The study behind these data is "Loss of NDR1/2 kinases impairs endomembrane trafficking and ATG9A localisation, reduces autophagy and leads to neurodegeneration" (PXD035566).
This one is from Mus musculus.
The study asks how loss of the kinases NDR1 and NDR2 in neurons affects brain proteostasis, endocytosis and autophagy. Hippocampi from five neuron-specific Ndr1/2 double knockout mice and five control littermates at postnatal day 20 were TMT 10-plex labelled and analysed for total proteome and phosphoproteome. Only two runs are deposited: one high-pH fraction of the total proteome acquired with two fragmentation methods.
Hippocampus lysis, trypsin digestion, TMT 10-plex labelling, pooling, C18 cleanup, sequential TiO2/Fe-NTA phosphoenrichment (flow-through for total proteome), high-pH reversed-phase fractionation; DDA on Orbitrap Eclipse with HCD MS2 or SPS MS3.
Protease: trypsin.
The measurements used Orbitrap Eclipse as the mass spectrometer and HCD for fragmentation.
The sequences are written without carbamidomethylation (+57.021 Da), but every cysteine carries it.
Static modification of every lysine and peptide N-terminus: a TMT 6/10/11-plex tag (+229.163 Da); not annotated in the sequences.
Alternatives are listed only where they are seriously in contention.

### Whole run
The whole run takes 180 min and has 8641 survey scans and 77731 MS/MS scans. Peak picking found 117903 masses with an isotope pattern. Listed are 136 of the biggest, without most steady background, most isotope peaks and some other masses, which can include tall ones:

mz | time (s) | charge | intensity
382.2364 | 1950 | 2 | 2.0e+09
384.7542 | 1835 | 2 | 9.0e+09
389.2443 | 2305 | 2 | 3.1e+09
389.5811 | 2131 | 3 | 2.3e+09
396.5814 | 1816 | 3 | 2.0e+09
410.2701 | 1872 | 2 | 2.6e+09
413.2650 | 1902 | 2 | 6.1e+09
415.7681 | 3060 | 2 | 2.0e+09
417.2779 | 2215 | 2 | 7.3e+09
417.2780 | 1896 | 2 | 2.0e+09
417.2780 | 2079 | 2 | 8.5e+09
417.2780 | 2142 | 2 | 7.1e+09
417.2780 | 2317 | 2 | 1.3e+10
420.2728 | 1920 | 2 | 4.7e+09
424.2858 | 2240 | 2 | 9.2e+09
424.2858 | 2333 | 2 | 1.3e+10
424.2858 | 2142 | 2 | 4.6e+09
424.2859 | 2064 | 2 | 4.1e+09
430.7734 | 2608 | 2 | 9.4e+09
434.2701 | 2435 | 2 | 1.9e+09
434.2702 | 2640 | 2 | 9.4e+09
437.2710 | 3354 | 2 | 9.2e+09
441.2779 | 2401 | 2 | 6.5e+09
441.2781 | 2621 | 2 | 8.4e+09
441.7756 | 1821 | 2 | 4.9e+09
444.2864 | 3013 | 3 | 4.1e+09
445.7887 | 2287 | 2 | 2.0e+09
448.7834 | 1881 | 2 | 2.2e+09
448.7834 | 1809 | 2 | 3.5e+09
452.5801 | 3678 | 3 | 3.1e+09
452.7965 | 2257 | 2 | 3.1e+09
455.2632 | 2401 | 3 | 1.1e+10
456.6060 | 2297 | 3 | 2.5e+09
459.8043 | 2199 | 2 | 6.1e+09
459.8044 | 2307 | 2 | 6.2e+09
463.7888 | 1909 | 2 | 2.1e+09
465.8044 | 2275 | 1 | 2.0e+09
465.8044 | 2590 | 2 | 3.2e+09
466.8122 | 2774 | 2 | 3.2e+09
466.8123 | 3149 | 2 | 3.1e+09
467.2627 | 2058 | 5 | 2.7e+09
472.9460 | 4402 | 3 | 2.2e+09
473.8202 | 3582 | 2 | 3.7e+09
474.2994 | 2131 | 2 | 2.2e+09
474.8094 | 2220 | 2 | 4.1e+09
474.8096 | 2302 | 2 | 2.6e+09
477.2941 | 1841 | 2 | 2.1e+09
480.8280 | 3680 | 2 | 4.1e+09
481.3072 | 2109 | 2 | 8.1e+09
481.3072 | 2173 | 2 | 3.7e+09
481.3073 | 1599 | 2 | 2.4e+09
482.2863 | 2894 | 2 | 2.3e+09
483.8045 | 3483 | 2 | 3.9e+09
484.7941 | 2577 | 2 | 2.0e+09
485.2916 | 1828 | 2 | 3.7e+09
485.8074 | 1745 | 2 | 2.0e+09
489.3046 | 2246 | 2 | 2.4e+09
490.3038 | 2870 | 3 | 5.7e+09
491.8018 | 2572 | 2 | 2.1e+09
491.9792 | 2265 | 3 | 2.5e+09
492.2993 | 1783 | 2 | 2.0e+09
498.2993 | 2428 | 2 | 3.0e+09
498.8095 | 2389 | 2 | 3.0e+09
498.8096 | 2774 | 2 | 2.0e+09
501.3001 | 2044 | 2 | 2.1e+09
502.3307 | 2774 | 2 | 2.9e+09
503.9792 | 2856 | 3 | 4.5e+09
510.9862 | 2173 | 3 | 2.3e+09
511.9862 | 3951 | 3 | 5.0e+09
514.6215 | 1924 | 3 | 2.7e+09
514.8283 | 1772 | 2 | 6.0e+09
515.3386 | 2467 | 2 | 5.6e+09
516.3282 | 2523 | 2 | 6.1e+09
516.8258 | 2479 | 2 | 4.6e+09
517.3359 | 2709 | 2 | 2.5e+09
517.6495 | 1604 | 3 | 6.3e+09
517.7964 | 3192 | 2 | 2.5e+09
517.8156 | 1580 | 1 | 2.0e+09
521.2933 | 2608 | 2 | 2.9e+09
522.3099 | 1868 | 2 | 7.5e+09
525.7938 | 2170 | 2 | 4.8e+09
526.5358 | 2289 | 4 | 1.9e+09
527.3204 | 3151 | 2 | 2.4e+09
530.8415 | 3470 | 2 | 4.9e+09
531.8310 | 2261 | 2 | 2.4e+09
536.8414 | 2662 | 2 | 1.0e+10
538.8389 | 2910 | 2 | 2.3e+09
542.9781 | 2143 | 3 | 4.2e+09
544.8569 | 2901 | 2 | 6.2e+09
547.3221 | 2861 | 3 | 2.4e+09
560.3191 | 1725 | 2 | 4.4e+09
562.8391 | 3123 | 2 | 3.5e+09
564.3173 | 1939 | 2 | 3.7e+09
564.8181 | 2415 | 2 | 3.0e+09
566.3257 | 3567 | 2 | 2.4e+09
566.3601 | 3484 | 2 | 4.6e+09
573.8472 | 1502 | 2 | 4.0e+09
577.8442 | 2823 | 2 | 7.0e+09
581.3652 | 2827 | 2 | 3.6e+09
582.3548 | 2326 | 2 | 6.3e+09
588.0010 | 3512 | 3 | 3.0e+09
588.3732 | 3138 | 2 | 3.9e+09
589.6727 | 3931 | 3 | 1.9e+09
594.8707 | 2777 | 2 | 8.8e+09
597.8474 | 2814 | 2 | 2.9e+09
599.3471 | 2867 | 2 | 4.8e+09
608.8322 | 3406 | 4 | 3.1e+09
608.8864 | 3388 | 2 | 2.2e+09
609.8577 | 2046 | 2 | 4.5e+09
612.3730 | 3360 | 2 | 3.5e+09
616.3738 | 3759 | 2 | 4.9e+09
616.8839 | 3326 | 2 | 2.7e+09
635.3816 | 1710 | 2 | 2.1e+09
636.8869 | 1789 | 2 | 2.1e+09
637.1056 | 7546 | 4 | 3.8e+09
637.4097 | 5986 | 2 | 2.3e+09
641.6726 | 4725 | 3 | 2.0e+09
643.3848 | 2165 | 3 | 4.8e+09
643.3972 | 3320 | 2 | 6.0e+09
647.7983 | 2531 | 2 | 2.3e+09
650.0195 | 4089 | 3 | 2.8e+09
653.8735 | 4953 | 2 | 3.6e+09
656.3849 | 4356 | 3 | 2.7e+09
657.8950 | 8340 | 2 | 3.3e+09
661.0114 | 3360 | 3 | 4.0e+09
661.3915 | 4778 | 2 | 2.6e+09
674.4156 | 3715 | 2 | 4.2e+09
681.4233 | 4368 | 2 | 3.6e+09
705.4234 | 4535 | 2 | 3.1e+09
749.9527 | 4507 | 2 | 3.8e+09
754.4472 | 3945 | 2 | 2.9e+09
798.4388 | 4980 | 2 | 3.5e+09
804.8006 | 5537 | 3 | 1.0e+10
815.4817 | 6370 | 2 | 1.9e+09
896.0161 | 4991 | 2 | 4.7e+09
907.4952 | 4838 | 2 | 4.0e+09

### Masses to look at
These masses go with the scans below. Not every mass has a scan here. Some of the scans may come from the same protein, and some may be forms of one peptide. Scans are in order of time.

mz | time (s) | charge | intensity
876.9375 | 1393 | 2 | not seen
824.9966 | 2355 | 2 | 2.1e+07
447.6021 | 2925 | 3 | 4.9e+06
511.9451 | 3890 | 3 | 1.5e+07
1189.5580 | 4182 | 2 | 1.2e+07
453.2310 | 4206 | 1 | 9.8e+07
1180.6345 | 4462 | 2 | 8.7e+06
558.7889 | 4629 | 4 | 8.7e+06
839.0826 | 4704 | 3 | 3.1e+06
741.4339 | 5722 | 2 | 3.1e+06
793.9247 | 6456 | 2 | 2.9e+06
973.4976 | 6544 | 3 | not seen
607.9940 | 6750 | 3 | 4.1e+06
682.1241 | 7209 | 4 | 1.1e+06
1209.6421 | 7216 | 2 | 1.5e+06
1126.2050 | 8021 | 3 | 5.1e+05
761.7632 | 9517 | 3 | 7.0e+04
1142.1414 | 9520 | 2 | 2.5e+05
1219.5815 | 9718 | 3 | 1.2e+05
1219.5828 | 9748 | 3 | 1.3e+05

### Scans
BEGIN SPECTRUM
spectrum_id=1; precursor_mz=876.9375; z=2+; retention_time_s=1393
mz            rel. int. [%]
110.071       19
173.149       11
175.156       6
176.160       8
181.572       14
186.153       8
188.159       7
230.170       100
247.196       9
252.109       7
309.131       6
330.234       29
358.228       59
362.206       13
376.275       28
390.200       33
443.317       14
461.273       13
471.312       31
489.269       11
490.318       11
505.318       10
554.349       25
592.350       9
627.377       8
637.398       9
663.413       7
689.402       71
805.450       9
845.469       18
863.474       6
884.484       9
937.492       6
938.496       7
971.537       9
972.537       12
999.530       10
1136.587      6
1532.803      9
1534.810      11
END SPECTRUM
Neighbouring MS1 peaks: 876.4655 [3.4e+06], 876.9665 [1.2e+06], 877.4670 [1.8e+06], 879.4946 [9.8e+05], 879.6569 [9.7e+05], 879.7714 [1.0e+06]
Marked peaks: 376.275 is y1 +K, 490.318 is y3 +GG, 627.377 is y4 +H, 390.200 is b1 +C, 489.269 is b2 +V, 362.206 is a1, 461.273 is a2, 110.071 is imm(H), 230.170 is tag ion
Likeliest peptide: CVPNHCEHGGK 99%
Source protein: Contactin-associated protein-like 2 (Cntnap2, Q9CPW0)

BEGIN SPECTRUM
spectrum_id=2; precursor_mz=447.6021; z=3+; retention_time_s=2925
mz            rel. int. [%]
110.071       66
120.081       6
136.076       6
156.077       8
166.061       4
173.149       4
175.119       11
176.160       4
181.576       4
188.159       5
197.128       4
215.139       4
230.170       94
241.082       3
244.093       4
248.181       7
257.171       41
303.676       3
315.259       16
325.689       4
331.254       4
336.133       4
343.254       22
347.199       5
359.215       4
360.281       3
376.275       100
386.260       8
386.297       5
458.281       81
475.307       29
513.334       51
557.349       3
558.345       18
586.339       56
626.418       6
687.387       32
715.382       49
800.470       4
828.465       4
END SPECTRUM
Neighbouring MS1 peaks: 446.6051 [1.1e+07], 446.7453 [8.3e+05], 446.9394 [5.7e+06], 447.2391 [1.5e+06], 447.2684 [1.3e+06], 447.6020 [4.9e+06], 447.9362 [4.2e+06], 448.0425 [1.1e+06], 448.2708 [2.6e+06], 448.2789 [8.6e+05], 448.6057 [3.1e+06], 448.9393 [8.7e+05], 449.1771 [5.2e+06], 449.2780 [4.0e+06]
Marked peaks: 376.275 is y1 +K, 513.334 is y2 +H, 257.171 is y2 2+, 626.418 is y3 +I, 343.254 is b1 +I, 458.281 is b2 +D, 586.339 is b3 +Q, 715.382 is b4 +E, 828.465 is b5 +I, 315.259 is a1, 558.345 is a3, 687.387 is a4, 800.470 is a5, 244.093 is DQ internal, 110.071 is imm(H), 230.170 is tag ion
Likeliest peptide: IDQEIHK 99%
Source protein: Contactin-associated protein-like 2 (Cntnap2, Q9CPW0)

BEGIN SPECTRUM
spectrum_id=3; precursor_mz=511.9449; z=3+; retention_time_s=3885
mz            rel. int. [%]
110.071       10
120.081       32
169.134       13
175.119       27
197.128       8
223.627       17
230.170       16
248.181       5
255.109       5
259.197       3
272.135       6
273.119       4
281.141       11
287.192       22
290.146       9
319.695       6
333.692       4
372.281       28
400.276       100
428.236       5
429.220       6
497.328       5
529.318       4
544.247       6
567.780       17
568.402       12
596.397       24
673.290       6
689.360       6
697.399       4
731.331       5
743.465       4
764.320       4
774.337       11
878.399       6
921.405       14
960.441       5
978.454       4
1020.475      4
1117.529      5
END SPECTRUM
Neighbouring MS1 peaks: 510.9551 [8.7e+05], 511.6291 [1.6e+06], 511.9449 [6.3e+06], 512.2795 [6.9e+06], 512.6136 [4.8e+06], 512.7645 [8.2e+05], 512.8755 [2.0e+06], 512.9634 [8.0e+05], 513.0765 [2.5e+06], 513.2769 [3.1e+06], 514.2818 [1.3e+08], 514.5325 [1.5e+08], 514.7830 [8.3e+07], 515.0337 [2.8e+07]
Marked peaks: 175.119 is y1 +R, 290.146 is y2 +D, 223.627 is y3 2+ +R, 281.141 is y4 2+ +D, 567.780 is y9 2+, 287.192 is b1 +G, 400.276 is b2 +I, 497.328 is b3 +P, 596.397 is b4 +V, 743.465 is b5 +F, 272.135 is y2-H2O, 273.119 is y2-NH3, 428.236 is y3-H2O, 429.220 is y3-NH3, 544.247 is y4-NH3, 673.290 is y5-NH3, 774.337 is y6-NH3, 921.405 is y7-NH3, 1020.475 is y8-NH3, 1117.529 is y9-NH3, 259.197 is a1, 372.281 is a2, 568.402 is a4, 169.134 is PV-CO internal, 197.128 is PV internal, 120.081 is imm(F), 230.170 is tag ion
Likeliest peptide: GIPVFTEDRDR 99%
Source protein: Plexin-A4 (Plxna4, Q80UG2)

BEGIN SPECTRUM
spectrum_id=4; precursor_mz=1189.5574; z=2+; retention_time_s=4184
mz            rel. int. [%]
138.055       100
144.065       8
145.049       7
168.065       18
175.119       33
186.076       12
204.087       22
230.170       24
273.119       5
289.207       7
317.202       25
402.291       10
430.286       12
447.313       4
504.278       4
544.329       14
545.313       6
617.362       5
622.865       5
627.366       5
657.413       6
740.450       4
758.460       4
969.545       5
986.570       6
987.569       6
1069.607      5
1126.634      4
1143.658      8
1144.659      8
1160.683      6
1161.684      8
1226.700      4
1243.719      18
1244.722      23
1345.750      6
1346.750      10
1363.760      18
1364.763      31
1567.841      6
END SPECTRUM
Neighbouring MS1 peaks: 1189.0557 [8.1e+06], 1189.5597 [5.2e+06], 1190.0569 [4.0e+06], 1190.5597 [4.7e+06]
Marked peaks: 175.119 is y1 +R, 504.278 is y4 +TLD, 617.362 is y5 +L, 317.202 is b1 +S, 430.286 is b2 +I, 544.329 is b3 +N, 657.413 is b4 +L, 758.460 is b5 +T, 986.570 is b7 +LD, 273.119 is y2-NH3, 740.450 is b5-H2O, 969.545 is b7-NH3, 289.207 is a1, 402.291 is a2, 138.055 is HexNAc fragment oxonium, 144.065 is HexNAc fragment oxonium, 168.065 is HexNAc-2H2O oxonium, 186.076 is HexNAc-H2O oxonium, 204.087 is HexNAc oxonium, 1160.683 is Y0, 1363.760 is Y1, 230.170 is tag ion, 987.569 is b7 isotope, 1161.684 is Y0 isotope, 1364.763 is Y1 isotope
Likeliest peptide: SIN(HexNAc2Hex5)LTLDR at M+1 90%
Source protein: Contactin-associated protein-like 2 (Cntnap2, Q9CPW0)

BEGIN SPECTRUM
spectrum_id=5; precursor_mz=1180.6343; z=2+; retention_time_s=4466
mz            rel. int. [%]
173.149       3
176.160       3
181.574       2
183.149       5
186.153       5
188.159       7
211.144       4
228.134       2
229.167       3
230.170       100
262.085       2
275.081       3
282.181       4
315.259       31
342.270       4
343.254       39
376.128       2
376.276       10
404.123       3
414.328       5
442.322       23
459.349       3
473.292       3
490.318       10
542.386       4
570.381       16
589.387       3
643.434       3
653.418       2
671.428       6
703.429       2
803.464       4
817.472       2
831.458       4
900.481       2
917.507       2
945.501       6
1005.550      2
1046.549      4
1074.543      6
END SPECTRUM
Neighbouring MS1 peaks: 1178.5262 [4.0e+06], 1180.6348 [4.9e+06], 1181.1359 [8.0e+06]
Marked peaks: 376.276 is y1 +K, 490.318 is y2 +N, 589.387 is y3 +V, 703.429 is y4 +N, 817.472 is y5 +N, 1005.550 is y7 +ST, 343.254 is b1 +I, 442.322 is b2 +V, 570.381 is b3 +Q, 671.428 is b4 +T, 831.458 is b5 +C, 945.501 is b6 +N, 1074.543 is b7 +E, 473.292 is y2-NH3, 653.418 is b4-H2O, 315.259 is a1, 414.328 is a2, 542.386 is a3, 643.434 is a4, 803.464 is a5, 917.507 is a6, 1046.549 is a7, 183.149 is PL-CO internal, 211.144 is PL internal, 228.134 is VQ internal, 262.085 is TC internal, 275.081 is CN internal, 282.181 is PLA internal, 376.128 is TCN internal, 404.123 is CNE internal, 230.170 is tag ion
Likeliest peptide: IVQTCNEPLASTNNVNK 99%
Source protein: Plexin-A4 (Plxna4, Q80UG2)

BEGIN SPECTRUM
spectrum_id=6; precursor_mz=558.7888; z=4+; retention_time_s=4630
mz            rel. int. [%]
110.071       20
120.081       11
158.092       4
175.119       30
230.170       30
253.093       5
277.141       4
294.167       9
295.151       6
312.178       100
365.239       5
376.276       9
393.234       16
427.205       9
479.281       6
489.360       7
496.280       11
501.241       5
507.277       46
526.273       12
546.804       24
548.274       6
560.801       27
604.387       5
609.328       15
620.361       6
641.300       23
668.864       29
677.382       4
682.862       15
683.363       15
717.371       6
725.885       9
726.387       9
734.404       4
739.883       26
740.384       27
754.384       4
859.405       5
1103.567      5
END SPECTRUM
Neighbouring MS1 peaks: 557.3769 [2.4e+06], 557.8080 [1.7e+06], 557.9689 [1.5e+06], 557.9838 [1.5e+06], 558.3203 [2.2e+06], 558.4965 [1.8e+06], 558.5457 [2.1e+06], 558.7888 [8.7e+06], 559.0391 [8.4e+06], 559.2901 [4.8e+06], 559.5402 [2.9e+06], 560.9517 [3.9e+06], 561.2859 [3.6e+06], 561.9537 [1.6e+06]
Marked peaks: 175.119 is y1 +R, 312.178 is y2 +H, 427.205 is y3 +D, 526.273 is y4 +V, 641.300 is y5 +D, 754.384 is y6 +I, 393.234 is b1 +Y, 507.277 is b2 +N, 620.361 is b3 +L, 677.382 is b4 +G, 734.404 is b5 +G, 496.280 is b7 2+ +TR, 560.801 is b8 2+ +E, 609.328 is b9 2+ +P, 682.862 is b10 2+ +F, 739.883 is b11 2+ +N, 158.092 is y1-NH3, 294.167 is y2-H2O, 295.151 is y2-NH3, 717.371 is b5-NH3, 1103.567 is b8-NH3, 365.239 is a1, 479.281 is a2, 253.093 is DH internal, 110.071 is imm(H), 120.081 is imm(F), 230.170 is tag ion, 683.363 is b10 2+ isotope, 740.384 is b11 2+ isotope
Likeliest peptide: YNLGGTREPFNIDVDHR 99%
Source protein: Contactin-associated protein-like 2 (Cntnap2, Q9CPW0)

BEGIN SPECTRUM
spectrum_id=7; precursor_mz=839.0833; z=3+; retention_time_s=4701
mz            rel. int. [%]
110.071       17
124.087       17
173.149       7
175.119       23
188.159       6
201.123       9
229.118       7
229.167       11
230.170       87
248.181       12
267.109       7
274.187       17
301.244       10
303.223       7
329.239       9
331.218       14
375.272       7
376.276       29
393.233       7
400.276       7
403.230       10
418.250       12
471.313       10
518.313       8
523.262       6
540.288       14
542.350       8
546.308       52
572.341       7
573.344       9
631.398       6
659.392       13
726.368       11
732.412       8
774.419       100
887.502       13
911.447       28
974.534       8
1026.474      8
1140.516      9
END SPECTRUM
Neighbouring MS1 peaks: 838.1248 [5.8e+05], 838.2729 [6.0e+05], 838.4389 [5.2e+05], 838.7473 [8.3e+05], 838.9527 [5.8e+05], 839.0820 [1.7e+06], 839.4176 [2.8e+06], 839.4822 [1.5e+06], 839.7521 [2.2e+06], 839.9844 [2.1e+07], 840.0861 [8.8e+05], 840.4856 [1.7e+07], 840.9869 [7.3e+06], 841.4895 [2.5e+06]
Marked peaks: 175.119 is y1 +R, 274.187 is y2 +V, 403.230 is y3 +E, 540.288 is y4 +H, 726.368 is y5 +W, 911.447 is y7 +GQ, 1026.474 is y8 +D, 1140.516 is y9 +N, 331.218 is b1 +T, 418.250 is b2 +S, 546.308 is b3 +Q, 659.392 is b4 +I, 774.419 is b5 +D, 887.502 is b6 +I, 974.534 is b7 +S, 523.262 is y4-NH3, 303.223 is a1, 518.313 is a3, 631.398 is a4, 201.123 is IS internal, 229.118 is ID internal, 267.109 is HE internal, 110.071 is imm(H), 230.170 is tag ion
Likeliest peptide: TSQIDISSGSGLNDGQWHEVR 99%
Source protein: Contactin-associated protein-like 2 (Cntnap2, Q9CPW0)

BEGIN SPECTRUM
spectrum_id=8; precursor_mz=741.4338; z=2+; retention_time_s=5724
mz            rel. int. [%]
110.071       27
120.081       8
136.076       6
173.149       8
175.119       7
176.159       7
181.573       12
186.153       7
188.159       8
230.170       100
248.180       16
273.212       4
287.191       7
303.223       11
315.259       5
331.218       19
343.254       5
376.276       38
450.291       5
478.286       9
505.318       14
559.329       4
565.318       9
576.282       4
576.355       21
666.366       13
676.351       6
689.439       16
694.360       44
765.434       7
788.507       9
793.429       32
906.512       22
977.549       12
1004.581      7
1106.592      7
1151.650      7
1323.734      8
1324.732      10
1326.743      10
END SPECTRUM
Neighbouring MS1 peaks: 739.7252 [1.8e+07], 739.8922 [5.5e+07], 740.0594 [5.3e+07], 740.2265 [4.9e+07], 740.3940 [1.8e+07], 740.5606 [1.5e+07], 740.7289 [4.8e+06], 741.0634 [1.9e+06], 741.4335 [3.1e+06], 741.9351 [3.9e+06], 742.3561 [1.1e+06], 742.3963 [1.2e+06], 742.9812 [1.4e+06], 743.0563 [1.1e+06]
Marked peaks: 376.276 is y1 +K, 505.318 is y2 +E, 576.355 is y3 +A, 689.439 is y4 +L, 788.507 is y5 +V, 1004.581 is y7 +SE, 1151.650 is y8 +F, 331.218 is b1 +T, 478.286 is b2 +F, 565.318 is b3 +S, 694.360 is b4 +E, 793.429 is b5 +V, 906.512 is b6 +L, 977.549 is b7 +A, 1106.592 is b8 +E, 559.329 is y3-NH3, 676.351 is b4-H2O, 303.223 is a1, 450.291 is a2, 666.366 is a4, 765.434 is a5, 120.081 is imm(F), 230.170 is tag ion
Likeliest peptide: TFSEVLAEK 99%
Source protein: Zinc finger CCCH domain-containing protein 11A (Zc3h11a, Q6NZF1)

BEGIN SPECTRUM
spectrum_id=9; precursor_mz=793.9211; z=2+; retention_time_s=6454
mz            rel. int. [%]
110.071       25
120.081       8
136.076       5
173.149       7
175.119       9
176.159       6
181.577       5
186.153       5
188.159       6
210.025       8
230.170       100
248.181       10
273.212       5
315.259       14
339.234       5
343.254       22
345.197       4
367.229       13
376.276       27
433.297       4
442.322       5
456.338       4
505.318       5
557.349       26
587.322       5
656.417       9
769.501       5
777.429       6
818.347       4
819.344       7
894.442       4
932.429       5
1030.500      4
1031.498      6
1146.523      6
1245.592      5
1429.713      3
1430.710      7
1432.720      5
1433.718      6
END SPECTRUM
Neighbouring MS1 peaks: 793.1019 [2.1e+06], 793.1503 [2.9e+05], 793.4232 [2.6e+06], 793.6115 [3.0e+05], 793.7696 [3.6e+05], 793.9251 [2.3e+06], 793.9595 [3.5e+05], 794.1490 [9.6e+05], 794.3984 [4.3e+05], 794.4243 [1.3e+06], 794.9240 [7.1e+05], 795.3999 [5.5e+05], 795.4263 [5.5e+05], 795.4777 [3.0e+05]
Marked peaks: nothing assigned
Likeliest peptide: not identified

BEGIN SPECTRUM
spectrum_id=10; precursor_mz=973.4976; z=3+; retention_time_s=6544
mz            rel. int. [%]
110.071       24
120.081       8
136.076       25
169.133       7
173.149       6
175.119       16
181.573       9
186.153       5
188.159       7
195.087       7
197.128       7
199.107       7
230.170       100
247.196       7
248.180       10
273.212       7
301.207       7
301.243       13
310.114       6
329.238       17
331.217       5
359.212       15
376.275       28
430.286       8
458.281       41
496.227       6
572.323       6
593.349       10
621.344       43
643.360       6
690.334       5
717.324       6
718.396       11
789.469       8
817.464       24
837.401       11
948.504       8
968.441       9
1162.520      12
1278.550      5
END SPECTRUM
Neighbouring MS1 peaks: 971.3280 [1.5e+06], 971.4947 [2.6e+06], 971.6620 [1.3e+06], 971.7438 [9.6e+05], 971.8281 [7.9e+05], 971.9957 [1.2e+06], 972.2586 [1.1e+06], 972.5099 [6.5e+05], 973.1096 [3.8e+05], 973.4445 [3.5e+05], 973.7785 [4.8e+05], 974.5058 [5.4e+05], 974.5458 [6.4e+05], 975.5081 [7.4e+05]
Marked peaks: nothing assigned
Likeliest peptide: none found

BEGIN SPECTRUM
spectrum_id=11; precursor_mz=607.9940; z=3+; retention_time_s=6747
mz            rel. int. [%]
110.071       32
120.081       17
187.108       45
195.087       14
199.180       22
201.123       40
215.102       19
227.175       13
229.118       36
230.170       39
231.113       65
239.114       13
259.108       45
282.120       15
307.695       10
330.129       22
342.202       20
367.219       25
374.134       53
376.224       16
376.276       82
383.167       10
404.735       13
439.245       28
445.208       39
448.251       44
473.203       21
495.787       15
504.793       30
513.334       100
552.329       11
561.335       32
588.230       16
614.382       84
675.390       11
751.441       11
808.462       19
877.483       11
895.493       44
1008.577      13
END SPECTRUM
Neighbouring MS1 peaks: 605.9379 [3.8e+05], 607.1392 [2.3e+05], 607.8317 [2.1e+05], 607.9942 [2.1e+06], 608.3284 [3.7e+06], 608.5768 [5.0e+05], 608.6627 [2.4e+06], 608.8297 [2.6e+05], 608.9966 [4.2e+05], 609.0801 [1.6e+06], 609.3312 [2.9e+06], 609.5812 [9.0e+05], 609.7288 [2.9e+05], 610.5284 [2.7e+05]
Marked peaks: nothing assigned
Likeliest peptide: none found

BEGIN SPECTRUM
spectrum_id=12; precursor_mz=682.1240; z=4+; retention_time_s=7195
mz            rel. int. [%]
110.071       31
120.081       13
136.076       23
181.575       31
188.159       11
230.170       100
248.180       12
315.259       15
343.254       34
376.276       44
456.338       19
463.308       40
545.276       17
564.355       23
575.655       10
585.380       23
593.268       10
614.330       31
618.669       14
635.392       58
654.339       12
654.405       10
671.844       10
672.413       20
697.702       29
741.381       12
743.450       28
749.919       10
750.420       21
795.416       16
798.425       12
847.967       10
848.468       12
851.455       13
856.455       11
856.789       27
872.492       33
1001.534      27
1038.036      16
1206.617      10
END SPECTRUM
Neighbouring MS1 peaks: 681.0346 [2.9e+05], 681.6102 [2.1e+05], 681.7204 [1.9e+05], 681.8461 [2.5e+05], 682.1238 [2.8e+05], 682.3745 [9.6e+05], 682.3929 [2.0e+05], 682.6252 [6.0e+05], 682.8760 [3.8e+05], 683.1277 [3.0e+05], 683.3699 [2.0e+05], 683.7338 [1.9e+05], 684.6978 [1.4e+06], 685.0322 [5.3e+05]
Marked peaks: 376.276 is y1 +K, 463.308 is y2 +S, 564.355 is y3 +T, 635.392 is y4 +A, 750.420 is y5 +D, 614.330 is y9 2+, 671.844 is y10 2+ +D, 575.655 is y13 3+ +LIR, 618.669 is y14 3+ +E, 343.254 is b1 +L, 456.338 is b2 +I, 585.380 is b3 +E, 672.413 is b4 +S, 743.450 is b5 +A, 872.492 is b6 +E, 1001.534 is b7 +E, 749.919 is b11 2+, 697.702 is b16 3+, 741.381 is y11-NH3 2+, 654.405 is b4-H2O, 847.967 is b13-NH3 2+, 315.259 is a1, 136.076 is imm(Y), 230.170 is tag ion, 848.468 is b13-NH3 2+ isotope
Likeliest peptide: LIESAEELIRDGRYTDATSK 99%
Source protein: DnaJ homolog subfamily C member 3 (Dnajc3, Q91YW3)

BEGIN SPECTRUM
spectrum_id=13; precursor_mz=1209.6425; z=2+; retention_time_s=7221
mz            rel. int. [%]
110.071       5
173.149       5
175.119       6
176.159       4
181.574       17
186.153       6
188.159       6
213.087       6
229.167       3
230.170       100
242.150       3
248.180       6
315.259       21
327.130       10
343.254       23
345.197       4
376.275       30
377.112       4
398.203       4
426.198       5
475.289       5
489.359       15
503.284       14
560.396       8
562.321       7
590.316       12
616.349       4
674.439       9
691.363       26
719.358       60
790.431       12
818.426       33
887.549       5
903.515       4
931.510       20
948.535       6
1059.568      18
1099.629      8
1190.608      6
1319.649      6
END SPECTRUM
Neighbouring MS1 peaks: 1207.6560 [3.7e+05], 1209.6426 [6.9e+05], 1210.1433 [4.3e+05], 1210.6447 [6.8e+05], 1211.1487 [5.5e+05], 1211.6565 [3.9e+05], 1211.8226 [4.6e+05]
Marked peaks: 376.275 is y1 +K, 489.359 is y2 +L, 560.396 is y3 +A, 674.439 is y4 +N, 887.549 is y6 +NV, 1099.629 is y8 +PD, 343.254 is b1 +I, 503.284 is b2 +C, 590.316 is b3 +S, 719.358 is b4 +E, 818.426 is b5 +V, 931.510 is b6 +L, 1059.568 is b7 +Q, 1190.608 is b8 +M, 1319.649 is b9 +E, 315.259 is a1, 475.289 is a2, 562.321 is a3, 691.363 is a4, 790.431 is a5, 903.515 is a6, 213.087 is PD internal, 242.150 is LQ internal, 327.130 is PDN internal, 377.112 is CSE internal, 426.198 is PDNV internal, 230.170 is tag ion
Likeliest peptide: ICSEVLQMEPDNVNALK 99%
Source protein: DnaJ homolog subfamily C member 3 (Dnajc3, Q91YW3)

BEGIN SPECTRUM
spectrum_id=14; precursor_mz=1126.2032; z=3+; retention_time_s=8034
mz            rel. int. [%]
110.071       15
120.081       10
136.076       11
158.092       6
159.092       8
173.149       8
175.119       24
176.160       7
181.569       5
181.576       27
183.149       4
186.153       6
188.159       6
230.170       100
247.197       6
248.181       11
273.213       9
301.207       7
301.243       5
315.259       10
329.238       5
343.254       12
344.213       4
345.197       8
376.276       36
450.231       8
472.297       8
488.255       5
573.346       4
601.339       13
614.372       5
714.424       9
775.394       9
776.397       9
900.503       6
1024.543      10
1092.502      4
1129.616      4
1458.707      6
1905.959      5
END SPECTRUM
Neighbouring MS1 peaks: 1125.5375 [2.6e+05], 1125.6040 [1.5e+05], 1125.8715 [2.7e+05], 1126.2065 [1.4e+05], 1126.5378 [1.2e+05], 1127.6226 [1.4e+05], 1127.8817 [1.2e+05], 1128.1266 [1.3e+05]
Marked peaks: 175.119 is y1 +R, 1024.543 is y9, 343.254 is b1 +L, 472.297 is b2 +E, 601.339 is b3 +E, 714.424 is b4 +L, 900.503 is b5 +W, 158.092 is y1-NH3, 315.259 is a1, 573.346 is a3, 120.081 is imm(F), 136.076 is imm(Y), 159.092 is imm(W), 230.170 is tag ion
Likeliest peptide: LEELWLDRNPM(ox)CDNFGDQSSYISAIR at M+2 75% or LEELWLDRNPM(ox)CDN(deam)FGDQSSYISAIR at M+1 10%
Deamidation and a 13C precursor both add about 1 Da.
Source protein: Nuclear RNA export factor 1 (Nxf1, Q99JX7)

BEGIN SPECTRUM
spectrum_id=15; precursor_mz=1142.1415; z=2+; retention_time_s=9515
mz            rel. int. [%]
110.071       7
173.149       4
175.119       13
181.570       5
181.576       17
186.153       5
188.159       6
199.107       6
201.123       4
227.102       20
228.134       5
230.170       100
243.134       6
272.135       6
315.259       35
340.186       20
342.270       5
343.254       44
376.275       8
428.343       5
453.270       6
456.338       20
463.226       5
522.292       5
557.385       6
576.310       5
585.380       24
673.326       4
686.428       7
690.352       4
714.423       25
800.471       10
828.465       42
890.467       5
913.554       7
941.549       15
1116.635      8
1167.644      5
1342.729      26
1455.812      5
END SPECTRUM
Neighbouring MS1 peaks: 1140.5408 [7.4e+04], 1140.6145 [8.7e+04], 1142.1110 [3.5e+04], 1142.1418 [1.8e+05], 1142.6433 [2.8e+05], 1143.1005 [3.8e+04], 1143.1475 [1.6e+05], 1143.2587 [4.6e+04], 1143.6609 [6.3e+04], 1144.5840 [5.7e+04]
Marked peaks: 175.119 is y1 +R, 463.226 is y4 +SSN, 576.310 is y5 +L, 690.352 is y6 +N, 890.467 is y8 +SL, 1116.635 is y10 +LL, 1342.729 is y12 +PE, 1455.812 is y13 +I, 343.254 is b1 +I, 456.338 is b2 +I, 585.380 is b3 +E, 714.423 is b4 +E, 828.465 is b5 +N, 941.549 is b6 +I, 1167.644 is b8 +PE, 272.135 is y2-NH3, 673.326 is y6-NH3, 315.259 is a1, 428.343 is a2, 557.385 is a3, 686.428 is a4, 800.471 is a5, 913.554 is a6, 199.107 is PE-CO internal, 201.123 is LS internal, 227.102 is PE internal, 228.134 is NI internal, 243.134 is IE internal, 340.186 is IPE internal, 453.270 is IPEL internal, 230.170 is tag ion
Likeliest peptide: IIEENIPELLSLNLSSNR 99%
Source protein: Nuclear RNA export factor 1 (Nxf1, Q99JX7)

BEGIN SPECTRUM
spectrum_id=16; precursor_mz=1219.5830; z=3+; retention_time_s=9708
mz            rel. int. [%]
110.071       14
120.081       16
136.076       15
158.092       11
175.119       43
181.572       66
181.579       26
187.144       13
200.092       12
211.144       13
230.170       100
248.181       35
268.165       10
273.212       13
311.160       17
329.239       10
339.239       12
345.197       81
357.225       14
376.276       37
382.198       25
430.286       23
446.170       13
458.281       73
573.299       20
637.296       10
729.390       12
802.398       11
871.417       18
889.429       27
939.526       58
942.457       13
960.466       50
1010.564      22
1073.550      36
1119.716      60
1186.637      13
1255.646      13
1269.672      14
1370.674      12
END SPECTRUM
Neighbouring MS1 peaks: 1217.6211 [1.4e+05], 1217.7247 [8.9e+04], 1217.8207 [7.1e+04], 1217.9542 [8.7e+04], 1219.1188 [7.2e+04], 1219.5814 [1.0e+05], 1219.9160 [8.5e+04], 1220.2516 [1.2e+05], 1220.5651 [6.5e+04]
Marked peaks: 175.119 is y1 +R, 637.296 is y5, 345.197 is b1 +D, 458.281 is b2 +I, 802.398 is b5 +PCS, 889.429 is b6 +S, 960.466 is b7 +A, 1073.550 is b8 +L, 1186.637 is b9 +L, 158.092 is y1-NH3, 357.225 is y3-CH4SO, 573.299 is y5-CH4SO, 729.390 is y7-CH4SO, 939.526 is y9-CH4SO, 1010.564 is y10-CH4SO, 1255.646 is y12-CH4SO, 1370.674 is y13-CH4SO, 871.417 is b6-H2O, 942.457 is b7-H2O, 1269.672 is b10-H2O, 430.286 is a2, 211.144 is IP internal, 268.165 is PLG internal, 446.170 is CGLD internal, 120.081 is imm(F), 230.170 is tag ion
Likeliest peptide: DIPCSSALLTIDDNFCGLDMNAPLGVSEM(ox)VR at M+1 70% or DIPCSSALLTIDDNFCGLDM(ox)NAPLGVSEMVR at M+1 20%
The doubt is over which residue is modified.
Source protein: Plexin-A4 (Plxna4, Q80UG2)

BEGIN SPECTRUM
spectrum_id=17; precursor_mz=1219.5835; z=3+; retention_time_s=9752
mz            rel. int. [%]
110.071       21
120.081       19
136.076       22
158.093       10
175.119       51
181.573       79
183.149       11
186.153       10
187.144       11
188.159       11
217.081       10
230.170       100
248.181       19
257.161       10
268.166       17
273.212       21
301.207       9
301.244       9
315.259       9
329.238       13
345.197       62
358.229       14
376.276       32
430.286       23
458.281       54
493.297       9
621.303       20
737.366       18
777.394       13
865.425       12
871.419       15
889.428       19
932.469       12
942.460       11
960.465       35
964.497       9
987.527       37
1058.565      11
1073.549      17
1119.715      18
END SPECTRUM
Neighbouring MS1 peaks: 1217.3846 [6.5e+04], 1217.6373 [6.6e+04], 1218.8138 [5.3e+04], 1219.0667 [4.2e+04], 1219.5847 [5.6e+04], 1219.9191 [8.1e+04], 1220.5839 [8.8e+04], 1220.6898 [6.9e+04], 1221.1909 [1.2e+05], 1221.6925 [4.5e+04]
Marked peaks: 175.119 is y1 +R, 621.303 is y5, 777.394 is y7 +GV, 987.527 is y9 +PL, 1058.565 is y10 +A, 345.197 is b1 +D, 458.281 is b2 +I, 889.428 is b6, 960.465 is b7 +A, 1073.549 is b8 +L, 158.093 is y1-NH3, 257.161 is y2-NH3, 871.419 is b6-H2O, 942.460 is b7-H2O, 430.286 is a2, 932.469 is a7, 217.081 is SE internal, 268.166 is PLG internal, 120.081 is imm(F), 230.170 is tag ion
Likeliest peptide: DIPCSSALLTIDDNFCGLDM(ox)NAPLGVSEMVR at M+1 90%
Source protein: Plexin-A4 (Plxna4, Q80UG2)

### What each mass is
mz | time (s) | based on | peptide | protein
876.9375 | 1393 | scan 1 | CVPNHCEHGGK | Cntnap2
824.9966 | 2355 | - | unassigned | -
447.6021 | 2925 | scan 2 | IDQEIHK | Cntnap2
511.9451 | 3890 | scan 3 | GIPVFTEDRDR | Plxna4
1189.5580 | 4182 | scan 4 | SIN(HexNAc2Hex5)LTLDR at M+1 | Cntnap2
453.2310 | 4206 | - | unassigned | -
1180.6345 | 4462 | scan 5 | IVQTCNEPLASTNNVNK | Plxna4
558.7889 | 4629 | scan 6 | YNLGGTREPFNIDVDHR | Cntnap2
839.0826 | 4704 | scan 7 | TSQIDISSGSGLNDGQWHEVR | Cntnap2
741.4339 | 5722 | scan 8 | TFSEVLAEK | Zc3h11a
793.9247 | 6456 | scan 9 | unassigned | -
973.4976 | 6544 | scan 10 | unassigned | -
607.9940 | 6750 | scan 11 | unassigned | -
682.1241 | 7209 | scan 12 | LIESAEELIRDGRYTDATSK | Dnajc3
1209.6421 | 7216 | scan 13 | ICSEVLQMEPDNVNALK | Dnajc3
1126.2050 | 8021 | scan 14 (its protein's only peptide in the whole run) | LEELWLDRNPM(ox)CDNFGDQSSYISAIR at M+2 (uncertain) | Nxf1 (rests on one peptide)
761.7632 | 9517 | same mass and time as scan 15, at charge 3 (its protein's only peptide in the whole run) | IIEENIPELLSLNLSSNR | Nxf1 (rests on one peptide)
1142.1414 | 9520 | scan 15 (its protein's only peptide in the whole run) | IIEENIPELLSLNLSSNR | Nxf1 (rests on one peptide)
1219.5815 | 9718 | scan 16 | DIPCSSALLTIDDNFCGLDMNAPLGVSEM(ox)VR at M+1 (site uncertain) | Plxna4
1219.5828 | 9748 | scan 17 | DIPCSSALLTIDDNFCGLDM(ox)NAPLGVSEMVR at M+1 | Plxna4

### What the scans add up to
- Scans 1, 2, 4, 6 and 7: 5 peptides of Contactin-associated protein-like 2 (Cntnap2, Q9CPW0). These scans cover residues 287-294, 442-462, 558-568, 1090-1106 and 1164-1170 of its 1332 residues.
- Scans 3, 5, 16 and 17: 3 peptides of Plexin-A4 (Plxna4, Q80UG2). These scans cover residues 99-115 and 389-430 of its 1893 residues.
- Scans 12 and 13: 2 peptides of DnaJ homolog subfamily C member 3 (Dnajc3, Q91YW3). These scans cover residues 271-290 and 328-344 of its 504 residues.
- Scans 14 and 15: 2 peptides of Nuclear RNA export factor 1 (Nxf1, Q99JX7). These scans cover residues 258-275 and 316-341 of its 618 residues.